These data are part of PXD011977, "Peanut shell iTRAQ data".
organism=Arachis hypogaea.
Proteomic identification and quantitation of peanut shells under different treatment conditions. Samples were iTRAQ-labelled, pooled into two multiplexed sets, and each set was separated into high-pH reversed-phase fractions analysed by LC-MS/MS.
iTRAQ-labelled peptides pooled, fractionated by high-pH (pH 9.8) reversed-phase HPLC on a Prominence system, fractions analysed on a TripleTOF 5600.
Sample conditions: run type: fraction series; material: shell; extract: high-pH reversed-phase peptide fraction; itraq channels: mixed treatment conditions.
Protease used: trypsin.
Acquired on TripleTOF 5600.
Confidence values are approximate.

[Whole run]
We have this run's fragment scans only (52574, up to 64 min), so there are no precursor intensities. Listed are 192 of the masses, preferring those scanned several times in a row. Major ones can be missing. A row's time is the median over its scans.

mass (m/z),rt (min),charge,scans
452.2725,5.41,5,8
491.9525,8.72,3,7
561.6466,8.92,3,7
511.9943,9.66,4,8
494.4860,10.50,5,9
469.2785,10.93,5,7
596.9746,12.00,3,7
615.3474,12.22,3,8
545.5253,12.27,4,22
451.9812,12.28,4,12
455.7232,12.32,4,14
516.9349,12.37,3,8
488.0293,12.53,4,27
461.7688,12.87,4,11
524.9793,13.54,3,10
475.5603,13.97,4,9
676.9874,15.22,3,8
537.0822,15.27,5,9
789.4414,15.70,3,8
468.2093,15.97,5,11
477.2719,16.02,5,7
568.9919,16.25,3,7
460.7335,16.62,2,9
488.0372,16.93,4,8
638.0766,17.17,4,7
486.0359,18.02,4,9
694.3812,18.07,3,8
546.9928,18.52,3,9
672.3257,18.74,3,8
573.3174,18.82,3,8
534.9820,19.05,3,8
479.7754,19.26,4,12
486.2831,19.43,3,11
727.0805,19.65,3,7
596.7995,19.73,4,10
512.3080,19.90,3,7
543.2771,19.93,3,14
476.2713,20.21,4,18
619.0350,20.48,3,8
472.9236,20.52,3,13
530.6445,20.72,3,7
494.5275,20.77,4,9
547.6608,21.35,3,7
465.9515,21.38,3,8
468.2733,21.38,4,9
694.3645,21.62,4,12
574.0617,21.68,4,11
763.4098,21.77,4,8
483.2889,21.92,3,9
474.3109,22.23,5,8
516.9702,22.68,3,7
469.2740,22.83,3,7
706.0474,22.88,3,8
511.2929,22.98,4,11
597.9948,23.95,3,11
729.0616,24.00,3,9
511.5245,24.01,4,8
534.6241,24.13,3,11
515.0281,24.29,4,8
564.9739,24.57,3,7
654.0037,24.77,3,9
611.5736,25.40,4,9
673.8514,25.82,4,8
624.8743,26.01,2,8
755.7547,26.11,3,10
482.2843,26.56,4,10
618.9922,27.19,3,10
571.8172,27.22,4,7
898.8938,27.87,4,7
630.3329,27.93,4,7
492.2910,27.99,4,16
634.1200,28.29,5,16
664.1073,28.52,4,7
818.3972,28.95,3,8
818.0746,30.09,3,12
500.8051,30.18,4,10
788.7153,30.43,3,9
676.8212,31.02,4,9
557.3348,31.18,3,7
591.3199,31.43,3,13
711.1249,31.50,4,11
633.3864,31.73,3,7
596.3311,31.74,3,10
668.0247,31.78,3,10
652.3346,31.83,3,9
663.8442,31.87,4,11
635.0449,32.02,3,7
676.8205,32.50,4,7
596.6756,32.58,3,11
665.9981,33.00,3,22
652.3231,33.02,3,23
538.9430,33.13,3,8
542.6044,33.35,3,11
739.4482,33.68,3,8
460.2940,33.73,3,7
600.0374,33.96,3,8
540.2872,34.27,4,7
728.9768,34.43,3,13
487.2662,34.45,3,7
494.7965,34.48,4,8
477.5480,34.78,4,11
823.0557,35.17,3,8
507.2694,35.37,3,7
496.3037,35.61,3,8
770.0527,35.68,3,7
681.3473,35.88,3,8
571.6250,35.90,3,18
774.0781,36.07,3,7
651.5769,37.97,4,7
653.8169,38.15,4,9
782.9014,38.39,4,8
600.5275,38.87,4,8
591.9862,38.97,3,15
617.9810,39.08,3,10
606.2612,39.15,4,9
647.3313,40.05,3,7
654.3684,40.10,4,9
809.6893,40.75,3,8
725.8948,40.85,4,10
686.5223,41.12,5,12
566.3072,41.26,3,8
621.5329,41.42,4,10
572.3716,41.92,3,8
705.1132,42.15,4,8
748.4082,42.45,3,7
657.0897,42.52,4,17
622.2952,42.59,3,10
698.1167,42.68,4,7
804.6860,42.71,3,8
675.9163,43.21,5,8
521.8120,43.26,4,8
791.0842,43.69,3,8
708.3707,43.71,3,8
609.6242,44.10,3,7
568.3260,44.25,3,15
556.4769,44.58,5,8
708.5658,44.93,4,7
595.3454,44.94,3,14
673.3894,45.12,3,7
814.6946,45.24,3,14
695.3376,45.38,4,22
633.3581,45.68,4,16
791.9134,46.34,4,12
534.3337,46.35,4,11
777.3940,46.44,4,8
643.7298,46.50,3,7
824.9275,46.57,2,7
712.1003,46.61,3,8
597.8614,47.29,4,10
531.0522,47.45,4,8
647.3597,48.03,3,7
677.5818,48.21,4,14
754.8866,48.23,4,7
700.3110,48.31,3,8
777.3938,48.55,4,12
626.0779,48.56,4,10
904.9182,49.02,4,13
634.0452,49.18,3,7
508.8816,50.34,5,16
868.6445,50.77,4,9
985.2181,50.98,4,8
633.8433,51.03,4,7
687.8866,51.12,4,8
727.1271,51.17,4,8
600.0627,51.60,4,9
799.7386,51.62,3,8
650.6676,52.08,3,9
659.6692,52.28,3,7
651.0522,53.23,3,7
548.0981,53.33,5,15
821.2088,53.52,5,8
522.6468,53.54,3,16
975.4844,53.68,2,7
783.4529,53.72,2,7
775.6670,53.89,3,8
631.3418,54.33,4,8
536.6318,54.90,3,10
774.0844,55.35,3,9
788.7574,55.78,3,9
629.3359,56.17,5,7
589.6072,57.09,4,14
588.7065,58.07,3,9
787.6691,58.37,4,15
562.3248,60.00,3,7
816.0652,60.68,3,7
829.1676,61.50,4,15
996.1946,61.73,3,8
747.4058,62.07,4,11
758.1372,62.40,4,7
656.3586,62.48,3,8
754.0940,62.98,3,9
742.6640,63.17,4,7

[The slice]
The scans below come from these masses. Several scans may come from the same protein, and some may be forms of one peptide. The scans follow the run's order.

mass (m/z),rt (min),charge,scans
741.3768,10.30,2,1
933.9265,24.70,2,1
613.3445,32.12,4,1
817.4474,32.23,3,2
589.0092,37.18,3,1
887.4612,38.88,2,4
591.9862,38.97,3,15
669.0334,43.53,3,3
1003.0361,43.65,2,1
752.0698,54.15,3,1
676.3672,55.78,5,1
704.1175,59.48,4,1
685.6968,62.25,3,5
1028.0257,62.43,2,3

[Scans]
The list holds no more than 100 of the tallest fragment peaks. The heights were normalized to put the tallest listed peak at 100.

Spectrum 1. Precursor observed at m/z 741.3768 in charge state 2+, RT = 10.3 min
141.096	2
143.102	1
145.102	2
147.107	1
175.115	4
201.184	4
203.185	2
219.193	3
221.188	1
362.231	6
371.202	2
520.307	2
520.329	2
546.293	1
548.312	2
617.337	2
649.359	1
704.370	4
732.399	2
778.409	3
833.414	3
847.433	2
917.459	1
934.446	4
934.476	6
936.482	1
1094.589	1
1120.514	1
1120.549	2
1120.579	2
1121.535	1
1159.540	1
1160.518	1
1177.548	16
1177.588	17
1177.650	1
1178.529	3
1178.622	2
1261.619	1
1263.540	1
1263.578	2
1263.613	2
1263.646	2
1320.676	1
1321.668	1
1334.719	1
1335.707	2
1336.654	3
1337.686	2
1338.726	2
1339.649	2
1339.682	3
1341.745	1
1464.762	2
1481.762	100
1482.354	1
Possible identities: {"(itraq8)-GWTESASANVR": "very likely, 90%"}
Peak assignments: b1+ (362.231) | y3-NH3+ (371.202) | a2+ (520.329) | y5+ (546.293) | b2+ (548.312) | y6+ (617.337) | b3+ (649.359) | y7+ (704.370) | b4+ (778.409) | y8+ (833.414) | b5-H2O+ (847.433) | y9+ (934.446) | b6+ (936.482) | y10+ (1120.549) | prec+ (1481.762)

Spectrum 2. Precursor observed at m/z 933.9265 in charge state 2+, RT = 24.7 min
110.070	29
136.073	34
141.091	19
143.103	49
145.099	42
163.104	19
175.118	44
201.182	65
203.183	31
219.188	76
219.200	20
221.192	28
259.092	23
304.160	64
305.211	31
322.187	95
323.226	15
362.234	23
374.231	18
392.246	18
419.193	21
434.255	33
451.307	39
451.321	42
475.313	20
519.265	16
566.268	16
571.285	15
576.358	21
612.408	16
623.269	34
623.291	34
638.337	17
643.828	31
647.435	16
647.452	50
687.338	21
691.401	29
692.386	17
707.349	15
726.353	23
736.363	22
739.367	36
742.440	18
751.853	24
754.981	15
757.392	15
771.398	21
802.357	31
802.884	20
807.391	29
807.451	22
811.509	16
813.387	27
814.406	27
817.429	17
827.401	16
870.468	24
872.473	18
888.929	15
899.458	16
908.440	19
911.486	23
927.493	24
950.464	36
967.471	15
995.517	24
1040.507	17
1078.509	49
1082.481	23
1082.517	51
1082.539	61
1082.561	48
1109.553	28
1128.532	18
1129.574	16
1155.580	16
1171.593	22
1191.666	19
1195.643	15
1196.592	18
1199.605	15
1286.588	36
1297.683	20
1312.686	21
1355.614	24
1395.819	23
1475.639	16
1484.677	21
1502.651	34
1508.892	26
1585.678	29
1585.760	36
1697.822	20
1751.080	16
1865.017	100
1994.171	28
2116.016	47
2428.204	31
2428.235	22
Possible identities: {"(itraq8)-SMTDATELNYDFR": "very likely, 90%"}
Peak assignments: immonium Y (136.073) | y1+ (175.118) | tag ion (305.211) | y2+ (322.187) | b1+ (392.246) | b4+ (739.367) | y6+ (827.401) | b7+ (1040.507) | y9+ (1128.532) | y12+ (1475.639)

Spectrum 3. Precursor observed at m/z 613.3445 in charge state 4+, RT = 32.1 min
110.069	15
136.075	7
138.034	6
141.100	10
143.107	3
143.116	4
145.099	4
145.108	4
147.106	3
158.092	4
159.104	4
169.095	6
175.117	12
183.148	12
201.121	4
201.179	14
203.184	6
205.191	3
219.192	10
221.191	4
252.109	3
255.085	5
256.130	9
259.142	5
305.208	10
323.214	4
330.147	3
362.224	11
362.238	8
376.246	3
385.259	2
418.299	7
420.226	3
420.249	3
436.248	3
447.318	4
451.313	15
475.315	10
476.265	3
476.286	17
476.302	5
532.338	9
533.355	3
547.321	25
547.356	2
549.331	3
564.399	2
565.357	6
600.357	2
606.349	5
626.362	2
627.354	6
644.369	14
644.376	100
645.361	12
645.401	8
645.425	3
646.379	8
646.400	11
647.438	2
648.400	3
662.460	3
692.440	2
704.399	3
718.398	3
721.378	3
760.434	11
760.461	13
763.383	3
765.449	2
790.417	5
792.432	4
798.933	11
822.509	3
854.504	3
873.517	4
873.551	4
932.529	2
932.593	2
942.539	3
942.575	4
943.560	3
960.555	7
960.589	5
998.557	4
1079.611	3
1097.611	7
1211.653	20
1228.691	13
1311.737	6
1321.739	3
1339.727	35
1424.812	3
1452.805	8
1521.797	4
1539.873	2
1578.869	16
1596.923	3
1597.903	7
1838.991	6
Possible identities: {"(itraq8)-GIGLDLSHNQLSGPIPASLTR": "near certain, 99%"}
Peak assignments: immonium H (110.069) | y1-NH3+ (158.092) | y1+ (175.117) | int. HN (252.109) | int. PAS (256.130) | y2-NH3+ (259.142) | b1+ (362.238) | a2+ (447.318) | b2+ (475.315) | y4+ (476.286) | b3+ (532.338) | y5+ (547.321) | b9++ (606.349) | y6-H2O+ (626.362) | y6-NH3+ (627.354) | y6+ (644.376) | b4+ (645.425) | b11-NH3++ (718.398) | b5+ (760.461) | b13-NH3++ (790.417) | b13++ (798.933) | y8+ (854.504) | b6+ (873.551) | b7-H2O+ (942.539) | b7+ (960.555) | y10+ (998.557) | b8-H2O+ (1079.611) | b8+ (1097.611) | b9+ (1211.653) | a10+ (1311.737) | b10-H2O+ (1321.739) | b10+ (1339.727) | a11+ (1424.812) | b11+ (1452.805) | b12+ (1539.873) | b13-H2O+ (1578.869)

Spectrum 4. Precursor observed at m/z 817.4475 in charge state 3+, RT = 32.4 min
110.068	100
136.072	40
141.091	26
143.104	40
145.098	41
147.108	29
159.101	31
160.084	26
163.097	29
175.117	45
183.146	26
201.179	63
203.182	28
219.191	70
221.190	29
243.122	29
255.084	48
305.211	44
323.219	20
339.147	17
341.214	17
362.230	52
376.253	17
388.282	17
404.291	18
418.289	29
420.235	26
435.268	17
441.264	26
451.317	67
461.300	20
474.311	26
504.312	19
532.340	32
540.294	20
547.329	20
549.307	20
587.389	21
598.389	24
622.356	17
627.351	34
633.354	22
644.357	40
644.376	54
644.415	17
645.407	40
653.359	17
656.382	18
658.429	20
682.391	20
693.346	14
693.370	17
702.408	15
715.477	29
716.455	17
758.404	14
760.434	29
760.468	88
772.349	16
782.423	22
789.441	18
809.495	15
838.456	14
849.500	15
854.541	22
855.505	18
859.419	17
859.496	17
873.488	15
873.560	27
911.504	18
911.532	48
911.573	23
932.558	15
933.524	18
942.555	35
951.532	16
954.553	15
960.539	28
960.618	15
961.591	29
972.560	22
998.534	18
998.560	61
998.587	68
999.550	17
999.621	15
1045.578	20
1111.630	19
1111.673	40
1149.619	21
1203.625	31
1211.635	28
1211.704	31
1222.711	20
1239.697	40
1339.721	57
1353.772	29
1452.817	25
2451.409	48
The same neutral mass as scan 3, at another charge and at about the same time. Recurring here: that scan's b1+, b3+, b10+, b11+, y1+, y5+, y6+ and y10+.
Possible identities: {"(itraq8)-GIGLDLSHNQLSGPIPASLTR": "near certain, 99%"}
Peak assignments: y1+ (175.117) | tag ion (305.211) | b1+ (362.230) | b3+ (532.340) | y5+ (547.329) | b8++ (549.307) | y6-NH3+ (627.351) | y6+ (644.376) | b14-H2O++ (838.456) | y9+ (911.532) | b7-H2O+ (942.555) | y10+ (998.560) | y11+ (1111.630) | y12+ (1239.697) | b10+ (1339.721) | y13+ (1353.772) | b11+ (1452.817)

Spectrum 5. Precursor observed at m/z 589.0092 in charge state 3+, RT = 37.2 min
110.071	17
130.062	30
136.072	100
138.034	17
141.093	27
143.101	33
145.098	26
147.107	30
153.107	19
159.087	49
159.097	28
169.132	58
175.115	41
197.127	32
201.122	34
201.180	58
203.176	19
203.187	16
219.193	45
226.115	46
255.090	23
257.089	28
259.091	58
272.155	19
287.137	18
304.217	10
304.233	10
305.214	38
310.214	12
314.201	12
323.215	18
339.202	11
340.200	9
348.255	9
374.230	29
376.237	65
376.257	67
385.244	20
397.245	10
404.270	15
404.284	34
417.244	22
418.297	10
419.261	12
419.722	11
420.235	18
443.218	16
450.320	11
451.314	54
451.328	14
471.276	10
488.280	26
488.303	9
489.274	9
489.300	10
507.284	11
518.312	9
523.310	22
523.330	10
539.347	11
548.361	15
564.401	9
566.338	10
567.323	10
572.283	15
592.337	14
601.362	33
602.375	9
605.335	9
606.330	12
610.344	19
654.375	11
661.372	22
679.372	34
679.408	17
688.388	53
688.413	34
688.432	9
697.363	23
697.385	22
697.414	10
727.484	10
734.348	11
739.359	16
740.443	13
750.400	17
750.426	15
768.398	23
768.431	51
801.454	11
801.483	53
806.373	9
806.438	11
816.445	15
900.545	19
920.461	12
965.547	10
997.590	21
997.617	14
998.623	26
Possible identities: {"(itraq8)-AFSSAPVISLAIER": "near certain, 99%"}
Peak assignments: y1+ (175.115) | y2-NH3+ (287.137) | a1+ (348.255) | b1+ (376.257) | int. ISLA (385.244) | int. PVIS (397.245) | y3+ (417.244) | y4+ (488.280) | b2+ (523.310) | b3-H2O+ (592.337) | y5+ (601.362) | b3+ (610.344) | b4-H2O+ (679.372) | y6+ (688.388) | b4+ (697.385) | b5-H2O+ (750.400) | b5+ (768.431) | y7+ (801.483) | y8+ (900.545) | y9+ (997.617)

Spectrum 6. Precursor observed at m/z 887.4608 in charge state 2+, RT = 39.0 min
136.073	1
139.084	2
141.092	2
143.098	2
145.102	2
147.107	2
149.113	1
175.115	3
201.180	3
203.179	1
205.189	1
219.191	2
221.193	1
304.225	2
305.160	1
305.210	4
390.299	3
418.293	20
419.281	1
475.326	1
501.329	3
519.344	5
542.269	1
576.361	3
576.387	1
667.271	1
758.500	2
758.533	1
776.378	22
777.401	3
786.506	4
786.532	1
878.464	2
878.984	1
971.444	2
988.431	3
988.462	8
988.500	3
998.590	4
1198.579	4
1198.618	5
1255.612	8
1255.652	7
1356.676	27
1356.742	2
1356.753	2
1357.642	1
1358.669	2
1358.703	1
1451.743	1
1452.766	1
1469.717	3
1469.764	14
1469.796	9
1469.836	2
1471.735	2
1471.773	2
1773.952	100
Possible identities: {"(itraq8)-LTGPIPDSFGYFR": "near certain, 99%"}
Peak assignments: immonium Y (136.073) | y1+ (175.115) | y2-NH3+ (305.160) | tag ion (305.210) | a1+ (390.299) | b1+ (418.293) | b2-H2O+ (501.329) | b2+ (519.344) | y4+ (542.269) | b3+ (576.361) | int. PDSFGY (667.271) | y6+ (776.378) | b5+ (786.506) | prec-H2O++ (878.464) | y8-NH3+ (971.444) | y8+ (988.462) | b7+ (998.590) | y10+ (1198.579) | y11+ (1255.612) | y12+ (1356.676) | b11+ (1452.766) | prec+ (1773.952)

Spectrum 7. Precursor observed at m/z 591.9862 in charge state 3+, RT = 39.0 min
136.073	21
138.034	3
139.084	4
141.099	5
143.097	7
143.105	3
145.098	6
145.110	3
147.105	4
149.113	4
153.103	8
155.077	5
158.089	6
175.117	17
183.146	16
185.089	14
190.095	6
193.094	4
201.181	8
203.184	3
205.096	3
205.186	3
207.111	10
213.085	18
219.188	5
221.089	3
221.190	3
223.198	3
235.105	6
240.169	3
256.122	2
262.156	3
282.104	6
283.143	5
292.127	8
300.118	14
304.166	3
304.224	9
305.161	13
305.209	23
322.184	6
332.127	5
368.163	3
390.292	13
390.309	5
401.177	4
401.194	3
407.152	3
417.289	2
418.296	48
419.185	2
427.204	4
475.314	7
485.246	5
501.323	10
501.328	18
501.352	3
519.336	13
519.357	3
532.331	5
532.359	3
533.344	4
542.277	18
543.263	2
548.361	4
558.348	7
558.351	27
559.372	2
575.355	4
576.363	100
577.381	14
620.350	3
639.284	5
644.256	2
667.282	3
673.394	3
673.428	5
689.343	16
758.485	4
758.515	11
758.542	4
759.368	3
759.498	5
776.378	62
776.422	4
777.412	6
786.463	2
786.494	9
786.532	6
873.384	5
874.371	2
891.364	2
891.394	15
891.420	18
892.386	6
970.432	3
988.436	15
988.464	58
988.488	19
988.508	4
The same neutral mass as scan 6, in a different charge state and at about the same time. Recurring here: that scan's b1+, b2+, b3+, b5+, y1+, y4+, y6+ and y8+.
Possible identities: {"(itraq8)-LTGPIPDSFGYFR": "near certain, 99%"}
Peak assignments: immonium Y (136.073) | y1-NH3+ (158.089) | y1+ (175.117) | int. PD-CO (185.089) | int. FG (205.096) | int. SF-CO (207.111) | int. PD (213.085) | int. GY (221.089) | int. SF (235.105) | int. SFG (292.127) | int. PDS (300.118) | y2-NH3+ (305.161) | tag ion (305.209) | y2+ (322.184) | a1+ (390.309) | int. DSFG (407.152) | b1+ (418.296) | y3+ (485.246) | b2-H2O+ (501.328) | b2+ (519.336) | y4+ (542.277) | a3+ (548.361) | b3-H2O+ (558.351) | b3+ (576.363) | b4+ (673.428) | y5+ (689.343) | y6+ (776.378) | b5+ (786.494) | y7-H2O+ (873.384) | y7-NH3+ (874.371) | y7+ (891.394) | y8-H2O+ (970.432) | y8+ (988.464)

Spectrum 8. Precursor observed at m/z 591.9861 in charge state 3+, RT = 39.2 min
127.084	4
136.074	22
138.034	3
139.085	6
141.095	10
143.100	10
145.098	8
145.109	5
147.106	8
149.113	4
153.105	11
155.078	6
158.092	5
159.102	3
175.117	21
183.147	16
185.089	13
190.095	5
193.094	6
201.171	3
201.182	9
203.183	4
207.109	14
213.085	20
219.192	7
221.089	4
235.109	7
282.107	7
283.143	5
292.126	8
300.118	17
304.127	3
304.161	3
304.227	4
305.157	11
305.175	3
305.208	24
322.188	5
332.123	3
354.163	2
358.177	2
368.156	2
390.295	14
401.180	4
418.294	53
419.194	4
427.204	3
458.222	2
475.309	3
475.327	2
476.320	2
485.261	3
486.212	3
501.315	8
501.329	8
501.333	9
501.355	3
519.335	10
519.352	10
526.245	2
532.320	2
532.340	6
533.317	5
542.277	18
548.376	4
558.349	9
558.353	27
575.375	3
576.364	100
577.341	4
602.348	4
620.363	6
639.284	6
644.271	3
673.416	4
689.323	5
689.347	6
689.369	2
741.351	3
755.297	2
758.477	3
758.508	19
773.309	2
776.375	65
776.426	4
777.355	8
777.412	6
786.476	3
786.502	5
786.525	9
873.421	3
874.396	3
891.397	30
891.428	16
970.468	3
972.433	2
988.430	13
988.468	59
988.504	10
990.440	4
The same precursor as scan 7 and at about the same time. The peaks in common include that scan's b5+, y1+, y2+, y4+, y5+, y6+, y7+ and y8+.
Possible identities: {"(itraq8)-LTGPIPDSFGYFR": "near certain, 99%"}
Peak assignments: immonium Y (136.074) | y1-NH3+ (158.092) | y1+ (175.117) | int. PD (213.085) | int. SF (235.109) | int. PDS-H2O (282.107) | int. PDS (300.118) | y2-NH3+ (305.157) | y2+ (322.188) | a1+ (390.295) | b1+ (418.294) | y8-NH3++ (486.212) | b2-H2O+ (501.333) | b2+ (519.352) | y4+ (542.277) | a3+ (548.376) | b3-H2O+ (558.353) | b3+ (576.364) | b4+ (673.416) | y5+ (689.347) | a5+ (758.508) | y6+ (776.375) | b5+ (786.502) | y7+ (891.397) | y8+ (988.468)

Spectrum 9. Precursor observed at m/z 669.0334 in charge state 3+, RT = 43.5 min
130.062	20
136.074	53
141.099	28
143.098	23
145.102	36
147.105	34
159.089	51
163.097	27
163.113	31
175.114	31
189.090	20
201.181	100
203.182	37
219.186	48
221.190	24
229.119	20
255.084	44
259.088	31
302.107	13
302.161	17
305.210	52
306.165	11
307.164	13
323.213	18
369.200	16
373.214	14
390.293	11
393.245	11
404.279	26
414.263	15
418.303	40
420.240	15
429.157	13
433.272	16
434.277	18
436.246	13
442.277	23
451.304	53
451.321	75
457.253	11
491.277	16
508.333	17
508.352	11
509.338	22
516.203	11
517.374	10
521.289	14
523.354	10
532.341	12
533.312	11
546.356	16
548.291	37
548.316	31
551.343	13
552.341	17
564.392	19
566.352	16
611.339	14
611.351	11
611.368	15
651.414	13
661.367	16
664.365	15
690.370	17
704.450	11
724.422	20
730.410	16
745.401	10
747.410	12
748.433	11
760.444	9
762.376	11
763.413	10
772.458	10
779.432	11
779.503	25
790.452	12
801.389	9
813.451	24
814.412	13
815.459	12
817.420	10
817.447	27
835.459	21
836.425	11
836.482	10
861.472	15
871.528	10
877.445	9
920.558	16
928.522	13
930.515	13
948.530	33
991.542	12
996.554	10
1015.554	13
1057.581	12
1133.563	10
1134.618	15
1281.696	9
Possible identities: {"(itraq8)-QDISSLWFLC(cam)K(itraq8)": "near certain, 99%"}
Peak assignments: immonium W (159.089) | tag ion (305.210) | b1+ (433.272) | y4++ (436.246) | y1+ (451.321) | b2+ (548.291) | y2+ (611.351) | y8-NH3++ (664.365) | y3+ (724.422) | b4-H2O+ (730.410) | b5-H2O+ (817.447) | b5+ (835.459) | b6-H2O+ (930.515) | b6+ (948.530) | y5+ (1057.581) | b7+ (1134.618) | b8+ (1281.696)

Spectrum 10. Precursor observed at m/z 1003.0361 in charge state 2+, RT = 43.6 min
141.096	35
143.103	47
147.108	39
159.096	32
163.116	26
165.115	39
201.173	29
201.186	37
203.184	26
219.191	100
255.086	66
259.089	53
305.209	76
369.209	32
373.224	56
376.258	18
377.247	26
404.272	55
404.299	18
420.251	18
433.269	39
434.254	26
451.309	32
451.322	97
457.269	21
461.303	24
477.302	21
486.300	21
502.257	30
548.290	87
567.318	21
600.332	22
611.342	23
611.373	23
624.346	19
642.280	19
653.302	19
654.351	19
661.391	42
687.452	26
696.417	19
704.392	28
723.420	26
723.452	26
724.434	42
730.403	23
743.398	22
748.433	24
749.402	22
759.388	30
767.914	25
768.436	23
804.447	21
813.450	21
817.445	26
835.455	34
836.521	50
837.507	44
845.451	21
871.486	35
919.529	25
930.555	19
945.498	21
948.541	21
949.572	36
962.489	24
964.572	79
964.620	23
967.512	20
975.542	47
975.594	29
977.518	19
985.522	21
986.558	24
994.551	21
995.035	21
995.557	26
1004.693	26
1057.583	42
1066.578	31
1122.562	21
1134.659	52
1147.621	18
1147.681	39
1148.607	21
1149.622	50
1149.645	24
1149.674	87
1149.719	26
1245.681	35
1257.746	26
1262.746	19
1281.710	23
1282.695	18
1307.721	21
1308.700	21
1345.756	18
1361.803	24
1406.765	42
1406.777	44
The same neutral mass as scan 9, in a different charge state and at about the same time. Recurring here: that scan's b1+, b2+, b5+, b6+, y1+, y2+, y3+ and y5+.
Possible identities: {"(itraq8)-QDISSLWFLC(cam)K(itraq8)": "near certain, 99%"}
Peak assignments: b1+ (433.269) | y1+ (451.322) | b2+ (548.290) | y2+ (611.342) | b3+ (661.391) | y3+ (724.434) | b4-H2O+ (730.403) | b5-H2O+ (817.445) | b5+ (835.455) | y4+ (871.486) | b6+ (948.541) | prec-NH3++ (994.551) | y5+ (1057.583)

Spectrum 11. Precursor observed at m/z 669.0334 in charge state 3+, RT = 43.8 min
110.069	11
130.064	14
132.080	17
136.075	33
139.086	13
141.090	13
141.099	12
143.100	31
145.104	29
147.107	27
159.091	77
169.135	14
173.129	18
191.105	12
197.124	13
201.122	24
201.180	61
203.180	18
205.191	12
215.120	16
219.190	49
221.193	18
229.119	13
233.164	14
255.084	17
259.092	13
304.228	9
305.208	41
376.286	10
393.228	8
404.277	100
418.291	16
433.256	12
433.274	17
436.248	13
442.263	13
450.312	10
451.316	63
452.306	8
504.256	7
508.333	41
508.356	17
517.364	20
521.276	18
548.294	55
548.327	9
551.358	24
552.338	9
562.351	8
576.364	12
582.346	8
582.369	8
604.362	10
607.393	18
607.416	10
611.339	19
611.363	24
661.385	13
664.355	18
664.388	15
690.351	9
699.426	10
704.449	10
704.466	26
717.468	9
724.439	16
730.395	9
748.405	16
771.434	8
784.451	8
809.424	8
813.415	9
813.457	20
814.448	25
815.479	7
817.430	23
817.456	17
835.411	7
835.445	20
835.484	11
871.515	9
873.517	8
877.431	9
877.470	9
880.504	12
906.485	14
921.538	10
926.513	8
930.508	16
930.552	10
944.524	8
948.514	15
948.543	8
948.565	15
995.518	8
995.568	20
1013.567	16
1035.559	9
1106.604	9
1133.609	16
The same precursor as scan 9 and at about the same time. The peaks in common include scan 9's b1+, b2+, b5+, b6+, y1+, y2+, y3+ and y4++.
Possible identities: {"(itraq8)-QDISSLWFLC(cam)K(itraq8)": "near certain, 99%"}
Peak assignments: immonium W (159.091) | b1+ (433.274) | y4++ (436.248) | y1+ (451.316) | b2+ (548.294) | y2+ (611.339) | b3+ (661.385) | y8-NH3++ (664.355) | y3+ (724.439) | b4-H2O+ (730.395) | b4+ (748.405) | b5-H2O+ (817.430) | b5+ (835.445) | y4+ (871.515) | b6-H2O+ (930.508) | b6+ (948.543)

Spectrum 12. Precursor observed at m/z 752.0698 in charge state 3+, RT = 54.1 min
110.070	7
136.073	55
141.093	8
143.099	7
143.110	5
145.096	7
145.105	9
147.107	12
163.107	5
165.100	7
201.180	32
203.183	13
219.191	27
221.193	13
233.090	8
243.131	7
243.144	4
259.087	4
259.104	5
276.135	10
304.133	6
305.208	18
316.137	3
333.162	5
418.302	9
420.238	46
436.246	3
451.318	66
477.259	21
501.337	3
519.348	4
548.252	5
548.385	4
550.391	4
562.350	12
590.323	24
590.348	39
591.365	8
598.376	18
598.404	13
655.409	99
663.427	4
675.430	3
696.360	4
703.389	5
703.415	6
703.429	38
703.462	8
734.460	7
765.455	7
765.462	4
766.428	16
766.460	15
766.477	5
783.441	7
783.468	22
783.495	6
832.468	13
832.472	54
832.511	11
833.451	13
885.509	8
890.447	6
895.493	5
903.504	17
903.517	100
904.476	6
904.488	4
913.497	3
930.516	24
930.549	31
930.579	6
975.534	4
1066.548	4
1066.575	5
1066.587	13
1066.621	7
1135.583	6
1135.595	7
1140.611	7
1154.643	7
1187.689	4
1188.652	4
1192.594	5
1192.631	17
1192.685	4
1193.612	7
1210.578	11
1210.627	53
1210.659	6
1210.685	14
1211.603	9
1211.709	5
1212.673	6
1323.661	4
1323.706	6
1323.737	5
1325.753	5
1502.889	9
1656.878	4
Possible identities: {"(itraq8)-N(deam)GILEAYSGIFQGFK(itraq8) as its M+1 isotope": "very likely, 90%"}
Peak assignments: immonium Y (136.073) | int. FQ (276.135) | b1+ (420.238) | y1+ (451.318) | b2+ (477.259) | a3+ (562.350) | b3+ (590.348) | y2+ (598.376) | y3+ (655.409) | a4+ (675.430) | b4+ (703.429) | y4-H2O+ (765.455) | y4-NH3+ (766.428) | y4-H2O+ M+1 (766.460) | y4+ (783.468) | y12++ (832.468) | b5+ (832.472) | b6-H2O+ (885.509) | b6+ (903.504) | y5-NH3+ (913.497) | y5+ (930.549) | b7+ (1066.575) | b8-H2O+ (1135.595) | y8+ (1187.689) | b9-H2O+ (1192.631) | b9-NH3+ (1193.612) | b9+ (1210.627) | b10+ (1323.706)

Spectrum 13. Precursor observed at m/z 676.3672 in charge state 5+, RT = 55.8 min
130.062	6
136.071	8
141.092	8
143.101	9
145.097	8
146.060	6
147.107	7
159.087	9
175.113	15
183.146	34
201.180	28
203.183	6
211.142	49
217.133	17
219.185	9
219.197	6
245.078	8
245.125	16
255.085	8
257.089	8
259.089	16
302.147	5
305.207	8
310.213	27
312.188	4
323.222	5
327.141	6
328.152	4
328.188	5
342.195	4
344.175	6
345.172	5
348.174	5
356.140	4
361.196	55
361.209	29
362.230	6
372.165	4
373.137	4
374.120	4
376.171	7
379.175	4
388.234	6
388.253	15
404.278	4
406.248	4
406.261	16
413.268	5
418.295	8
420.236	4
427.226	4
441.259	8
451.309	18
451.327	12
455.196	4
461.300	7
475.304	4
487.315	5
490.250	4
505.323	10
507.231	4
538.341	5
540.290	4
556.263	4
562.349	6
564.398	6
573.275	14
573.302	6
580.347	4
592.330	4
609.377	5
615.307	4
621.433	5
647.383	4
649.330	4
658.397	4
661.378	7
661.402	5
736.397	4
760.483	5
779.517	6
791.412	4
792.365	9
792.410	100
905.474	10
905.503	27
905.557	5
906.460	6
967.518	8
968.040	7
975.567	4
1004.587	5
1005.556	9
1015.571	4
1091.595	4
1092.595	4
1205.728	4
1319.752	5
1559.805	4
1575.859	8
Possible identities: {"(itraq8)-TVGDDIVPLVMPFIQENISK(itraq8)PDWR": "very likely, 90%"}
Peak assignments: int. IVP (310.213) | int. DIV (328.188) | y2-NH3+ (344.175) | y2+ (361.196) | int. MPF (376.171) | b1+ (406.261) | b2-H2O+ (487.315) | b2+ (505.323) | b3+ (562.349) | y4+ (573.275) | b5+ (792.410) | b6+ (905.503) | y13++ (967.518) | y6+ (1092.595) | y8+ (1319.752) | y10-NH3+ (1559.805)

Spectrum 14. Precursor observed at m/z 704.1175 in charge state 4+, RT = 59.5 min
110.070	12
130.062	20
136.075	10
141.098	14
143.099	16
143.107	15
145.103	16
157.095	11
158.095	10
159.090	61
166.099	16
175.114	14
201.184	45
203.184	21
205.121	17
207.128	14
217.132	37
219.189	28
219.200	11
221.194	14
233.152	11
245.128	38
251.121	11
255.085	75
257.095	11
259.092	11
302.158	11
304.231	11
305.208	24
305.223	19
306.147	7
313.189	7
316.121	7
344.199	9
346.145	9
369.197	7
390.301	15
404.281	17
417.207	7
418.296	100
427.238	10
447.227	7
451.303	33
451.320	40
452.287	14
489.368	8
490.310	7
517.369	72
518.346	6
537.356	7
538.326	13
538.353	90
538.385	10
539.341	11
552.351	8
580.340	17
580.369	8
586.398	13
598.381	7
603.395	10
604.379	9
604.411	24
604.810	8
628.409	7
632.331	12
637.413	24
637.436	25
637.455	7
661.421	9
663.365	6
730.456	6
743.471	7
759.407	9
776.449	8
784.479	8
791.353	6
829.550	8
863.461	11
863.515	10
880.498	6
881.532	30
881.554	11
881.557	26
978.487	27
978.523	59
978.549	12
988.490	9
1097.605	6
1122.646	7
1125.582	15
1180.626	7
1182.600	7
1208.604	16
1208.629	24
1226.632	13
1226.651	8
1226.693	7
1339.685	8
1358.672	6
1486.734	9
Possible identities: {"(itraq8)-LVSGSDDFTMFLWEPFVSK(itraq8)": "near certain, 99%"}
Peak assignments: immonium W (159.090) | int. PFV (344.199) | a1+ (390.301) | b1+ (418.296) | y1+ (451.320) | a2+ (489.368) | b2+ (517.369) | y2+ (538.353) | b3-H2O+ (586.398) | y3+ (637.413) | b4+ (661.421) | y4+ (784.479) | b6+ (863.461) | y5-H2O+ (863.515) | y5+ (881.532) | b7+ (978.487) | b8+ (1125.582) | b9-H2O+ (1208.604) | b9+ (1226.632) | b11-H2O+ (1486.734)

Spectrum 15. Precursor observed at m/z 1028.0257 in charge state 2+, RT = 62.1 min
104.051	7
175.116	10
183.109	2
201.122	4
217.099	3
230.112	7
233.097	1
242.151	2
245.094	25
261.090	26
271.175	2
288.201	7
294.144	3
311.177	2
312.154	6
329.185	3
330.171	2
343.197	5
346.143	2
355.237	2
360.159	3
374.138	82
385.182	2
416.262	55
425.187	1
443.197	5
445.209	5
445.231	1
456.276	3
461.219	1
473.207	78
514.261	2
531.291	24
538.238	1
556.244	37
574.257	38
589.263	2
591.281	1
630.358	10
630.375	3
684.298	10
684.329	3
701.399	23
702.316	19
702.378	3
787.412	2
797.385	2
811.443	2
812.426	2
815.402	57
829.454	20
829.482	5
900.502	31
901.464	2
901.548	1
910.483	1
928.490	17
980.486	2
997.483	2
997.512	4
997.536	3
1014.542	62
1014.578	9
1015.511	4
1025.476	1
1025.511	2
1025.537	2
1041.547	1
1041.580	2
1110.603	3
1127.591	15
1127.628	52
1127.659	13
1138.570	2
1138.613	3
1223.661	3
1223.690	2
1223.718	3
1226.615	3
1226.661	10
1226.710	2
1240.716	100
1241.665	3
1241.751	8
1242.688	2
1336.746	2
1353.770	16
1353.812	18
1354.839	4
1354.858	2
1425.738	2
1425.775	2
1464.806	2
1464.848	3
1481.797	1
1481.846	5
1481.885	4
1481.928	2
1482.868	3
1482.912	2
Possible identities: {"(ac)-AMEVTQILLNAQAVDGALR": "near certain, 99%"}
Peak assignments: immonium M (104.051) | y1+ (175.116) | int. VT (201.122) | a2+ (217.099) | int. ME-CO (233.097) | int. QI (242.151) | b2+ (245.094) | int. ME (261.090) | y2-NH3+ (271.175) | y2+ (288.201) | int. VTQ (329.185) | int. TQI (343.197) | a3+ (346.143) | int. QIL (355.237) | int. MEV (360.159) | b3+ (374.138) | int. NAQA (385.182) | y4+ (416.262) | b4+ (473.207) | y5-NH3+ (514.261) | y5+ (531.291) | b5-H2O+ (556.244) | b5+ (574.257) | y6+ (630.358) | b6-H2O+ (684.298) | y7+ (701.399) | b6+ (702.316) | b7-H2O+ (797.385) | y8-H2O+ (811.443) | y8-NH3+ (812.426) | b7+ (815.402) | y8+ (829.454) | y9+ (900.502) | b8-H2O+ (910.483) | b8+ (928.490) | y10-NH3+ (997.512) | y10+ (1014.542) | b9+ (1041.580) | y11-NH3+ (1110.603) | y11+ (1127.628) | b10-NH3+ (1138.570) | y12-NH3+ (1223.661) | b11+ (1226.661) | y12+ (1240.716) | y13-NH3+ (1336.746) | y13+ (1353.770) | b13+ (1425.738) | y14-NH3+ (1464.806) | y14+ (1481.846)

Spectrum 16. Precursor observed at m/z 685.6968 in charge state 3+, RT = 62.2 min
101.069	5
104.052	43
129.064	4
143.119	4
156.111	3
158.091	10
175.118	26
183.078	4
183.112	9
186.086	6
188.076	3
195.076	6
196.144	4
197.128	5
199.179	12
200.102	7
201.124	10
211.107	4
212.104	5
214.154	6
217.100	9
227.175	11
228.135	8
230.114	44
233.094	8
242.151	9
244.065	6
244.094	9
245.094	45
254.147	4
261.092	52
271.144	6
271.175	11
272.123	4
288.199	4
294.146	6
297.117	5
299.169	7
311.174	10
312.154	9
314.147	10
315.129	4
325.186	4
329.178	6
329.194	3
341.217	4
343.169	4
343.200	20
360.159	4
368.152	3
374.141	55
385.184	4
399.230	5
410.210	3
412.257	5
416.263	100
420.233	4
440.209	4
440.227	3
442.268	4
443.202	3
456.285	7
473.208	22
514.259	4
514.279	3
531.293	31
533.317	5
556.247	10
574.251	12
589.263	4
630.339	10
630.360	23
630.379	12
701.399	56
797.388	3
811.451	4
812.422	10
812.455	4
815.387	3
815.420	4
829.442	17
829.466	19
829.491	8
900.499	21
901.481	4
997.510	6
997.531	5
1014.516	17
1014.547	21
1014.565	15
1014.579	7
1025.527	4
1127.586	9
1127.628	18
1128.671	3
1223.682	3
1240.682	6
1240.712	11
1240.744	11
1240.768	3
The same neutral mass as scan 15, in a different charge state and at about the same time. The peaks in common include scan 15's y5+, y6+, y7+, y8+, y9+, y10+, y11+ and y12+.
Possible identities: {"(ac)-AMEVTQILLNAQAVDGALR": "near certain, 99%"}
Peak assignments: immonium M (104.052) | y1-NH3+ (158.091) | y1+ (175.118) | int. VT-H2O (183.112) | int. IL-CO (199.179) | int. VT (201.124) | int. TQ-H2O (212.104) | int. QI-CO (214.154) | a2+ (217.100) | int. IL (227.175) | int. LN (228.135) | int. TQ (230.114) | int. QI (242.151) | int. DGA (244.094) | b2+ (245.094) | int. ME (261.092) | int. AQA (271.144) | y2-NH3+ (271.175) | int. VDG (272.123) | y2+ (288.199) | int. NAQ (314.147) | int. TQI-H2O (325.186) | int. LLN (341.217) | int. TQI (343.200) | int. MEV (360.159) | b3+ (374.141) | int. NAQA (385.184) | y4-NH3+ (399.230) | int. LLNA (412.257) | y4+ (416.263) | int. VTQI (442.268) | int. TQIL (456.285) | b4+ (473.208) | y5-NH3+ (514.259) | y5+ (531.293) | b5-H2O+ (556.247) | b5+ (574.251) | y6+ (630.360) | y7+ (701.399) | b7-H2O+ (797.388) | y8-H2O+ (811.451) | y8-NH3+ (812.422) | b7+ (815.387) | y8+ (829.442) | y9+ (900.499) | y10-NH3+ (997.510) | y10+ (1014.547) | y11+ (1127.628) | y12-NH3+ (1223.682) | y12+ (1240.712)

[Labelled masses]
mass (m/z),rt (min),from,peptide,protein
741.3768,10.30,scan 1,(itraq8)-GWTESASANVR,a variant or close relative of Coatomer subunit alpha (A0A445BGN3)
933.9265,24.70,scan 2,(itraq8)-SMTDATELNYDFR,Coatomer subunit alpha (A0A445BGN3)
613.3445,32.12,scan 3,(itraq8)-GIGLDLSHNQLSGPIPASLTR,Leucine-rich repeat-containing N-terminal plant-type domain-containing protein (A0A444YHE1)
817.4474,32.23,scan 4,(itraq8)-GIGLDLSHNQLSGPIPASLTR,Leucine-rich repeat-containing N-terminal plant-type domain-containing protein (A0A444YHE1)
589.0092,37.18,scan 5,(itraq8)-AFSSAPVISLAIER,Coatomer subunit alpha (A0A445BGN3)
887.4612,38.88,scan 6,(itraq8)-LTGPIPDSFGYFR,Leucine-rich repeat-containing N-terminal plant-type domain-containing protein (A0A444YHE1)
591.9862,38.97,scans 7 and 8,(itraq8)-LTGPIPDSFGYFR,Leucine-rich repeat-containing N-terminal plant-type domain-containing protein (A0A444YHE1)
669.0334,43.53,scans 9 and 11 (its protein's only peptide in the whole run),(itraq8)-QDISSLWFLC(cam)K(itraq8),Multiple inositol polyphosphate phosphatase 1 (A0A445B383) (rests on one peptide)
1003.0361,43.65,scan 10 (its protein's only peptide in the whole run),(itraq8)-QDISSLWFLC(cam)K(itraq8),Multiple inositol polyphosphate phosphatase 1 (A0A445B383) (rests on one peptide)
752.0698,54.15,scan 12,(itraq8)-N(deam)GILEAYSGIFQGFK(itraq8) as its M+1 isotope,Importin N-terminal domain-containing protein (A0A444ZZX6)
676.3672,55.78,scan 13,(itraq8)-TVGDDIVPLVMPFIQENISK(itraq8)PDWR,Importin N-terminal domain-containing protein (A0A444ZZX6)
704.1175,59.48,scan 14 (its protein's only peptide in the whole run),(itraq8)-LVSGSDDFTMFLWEPFVSK(itraq8),NLE domain-containing protein (A0A444XPT1) (rests on one peptide)
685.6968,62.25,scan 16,(ac)-AMEVTQILLNAQAVDGALR,Importin N-terminal domain-containing protein (A0A444ZZX6)
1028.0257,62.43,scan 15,(ac)-AMEVTQILLNAQAVDGALR,Importin N-terminal domain-containing protein (A0A444ZZX6)

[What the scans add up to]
- Scans 1, 2 and 5: 3 peptides of Coatomer subunit alpha (Ahy_A09g042704, A0A445BGN3) or of its close relatives.
- Scans 3, 4, 6, 7 and 8: 2 peptides of Leucine-rich repeat-containing N-terminal plant-type domain-containing protein (Ahy_B06g080174, A0A444YHE1). These scans cover residues 179-191 and 194-214 of its 332 residues.
- Scans 12, 13, 15 and 16: 3 peptides of Importin N-terminal domain-containing protein (Ahy_B03g064605, A0A444ZZX6). These scans cover residues 84-102, 441-464 and 845-859 of its 952 residues.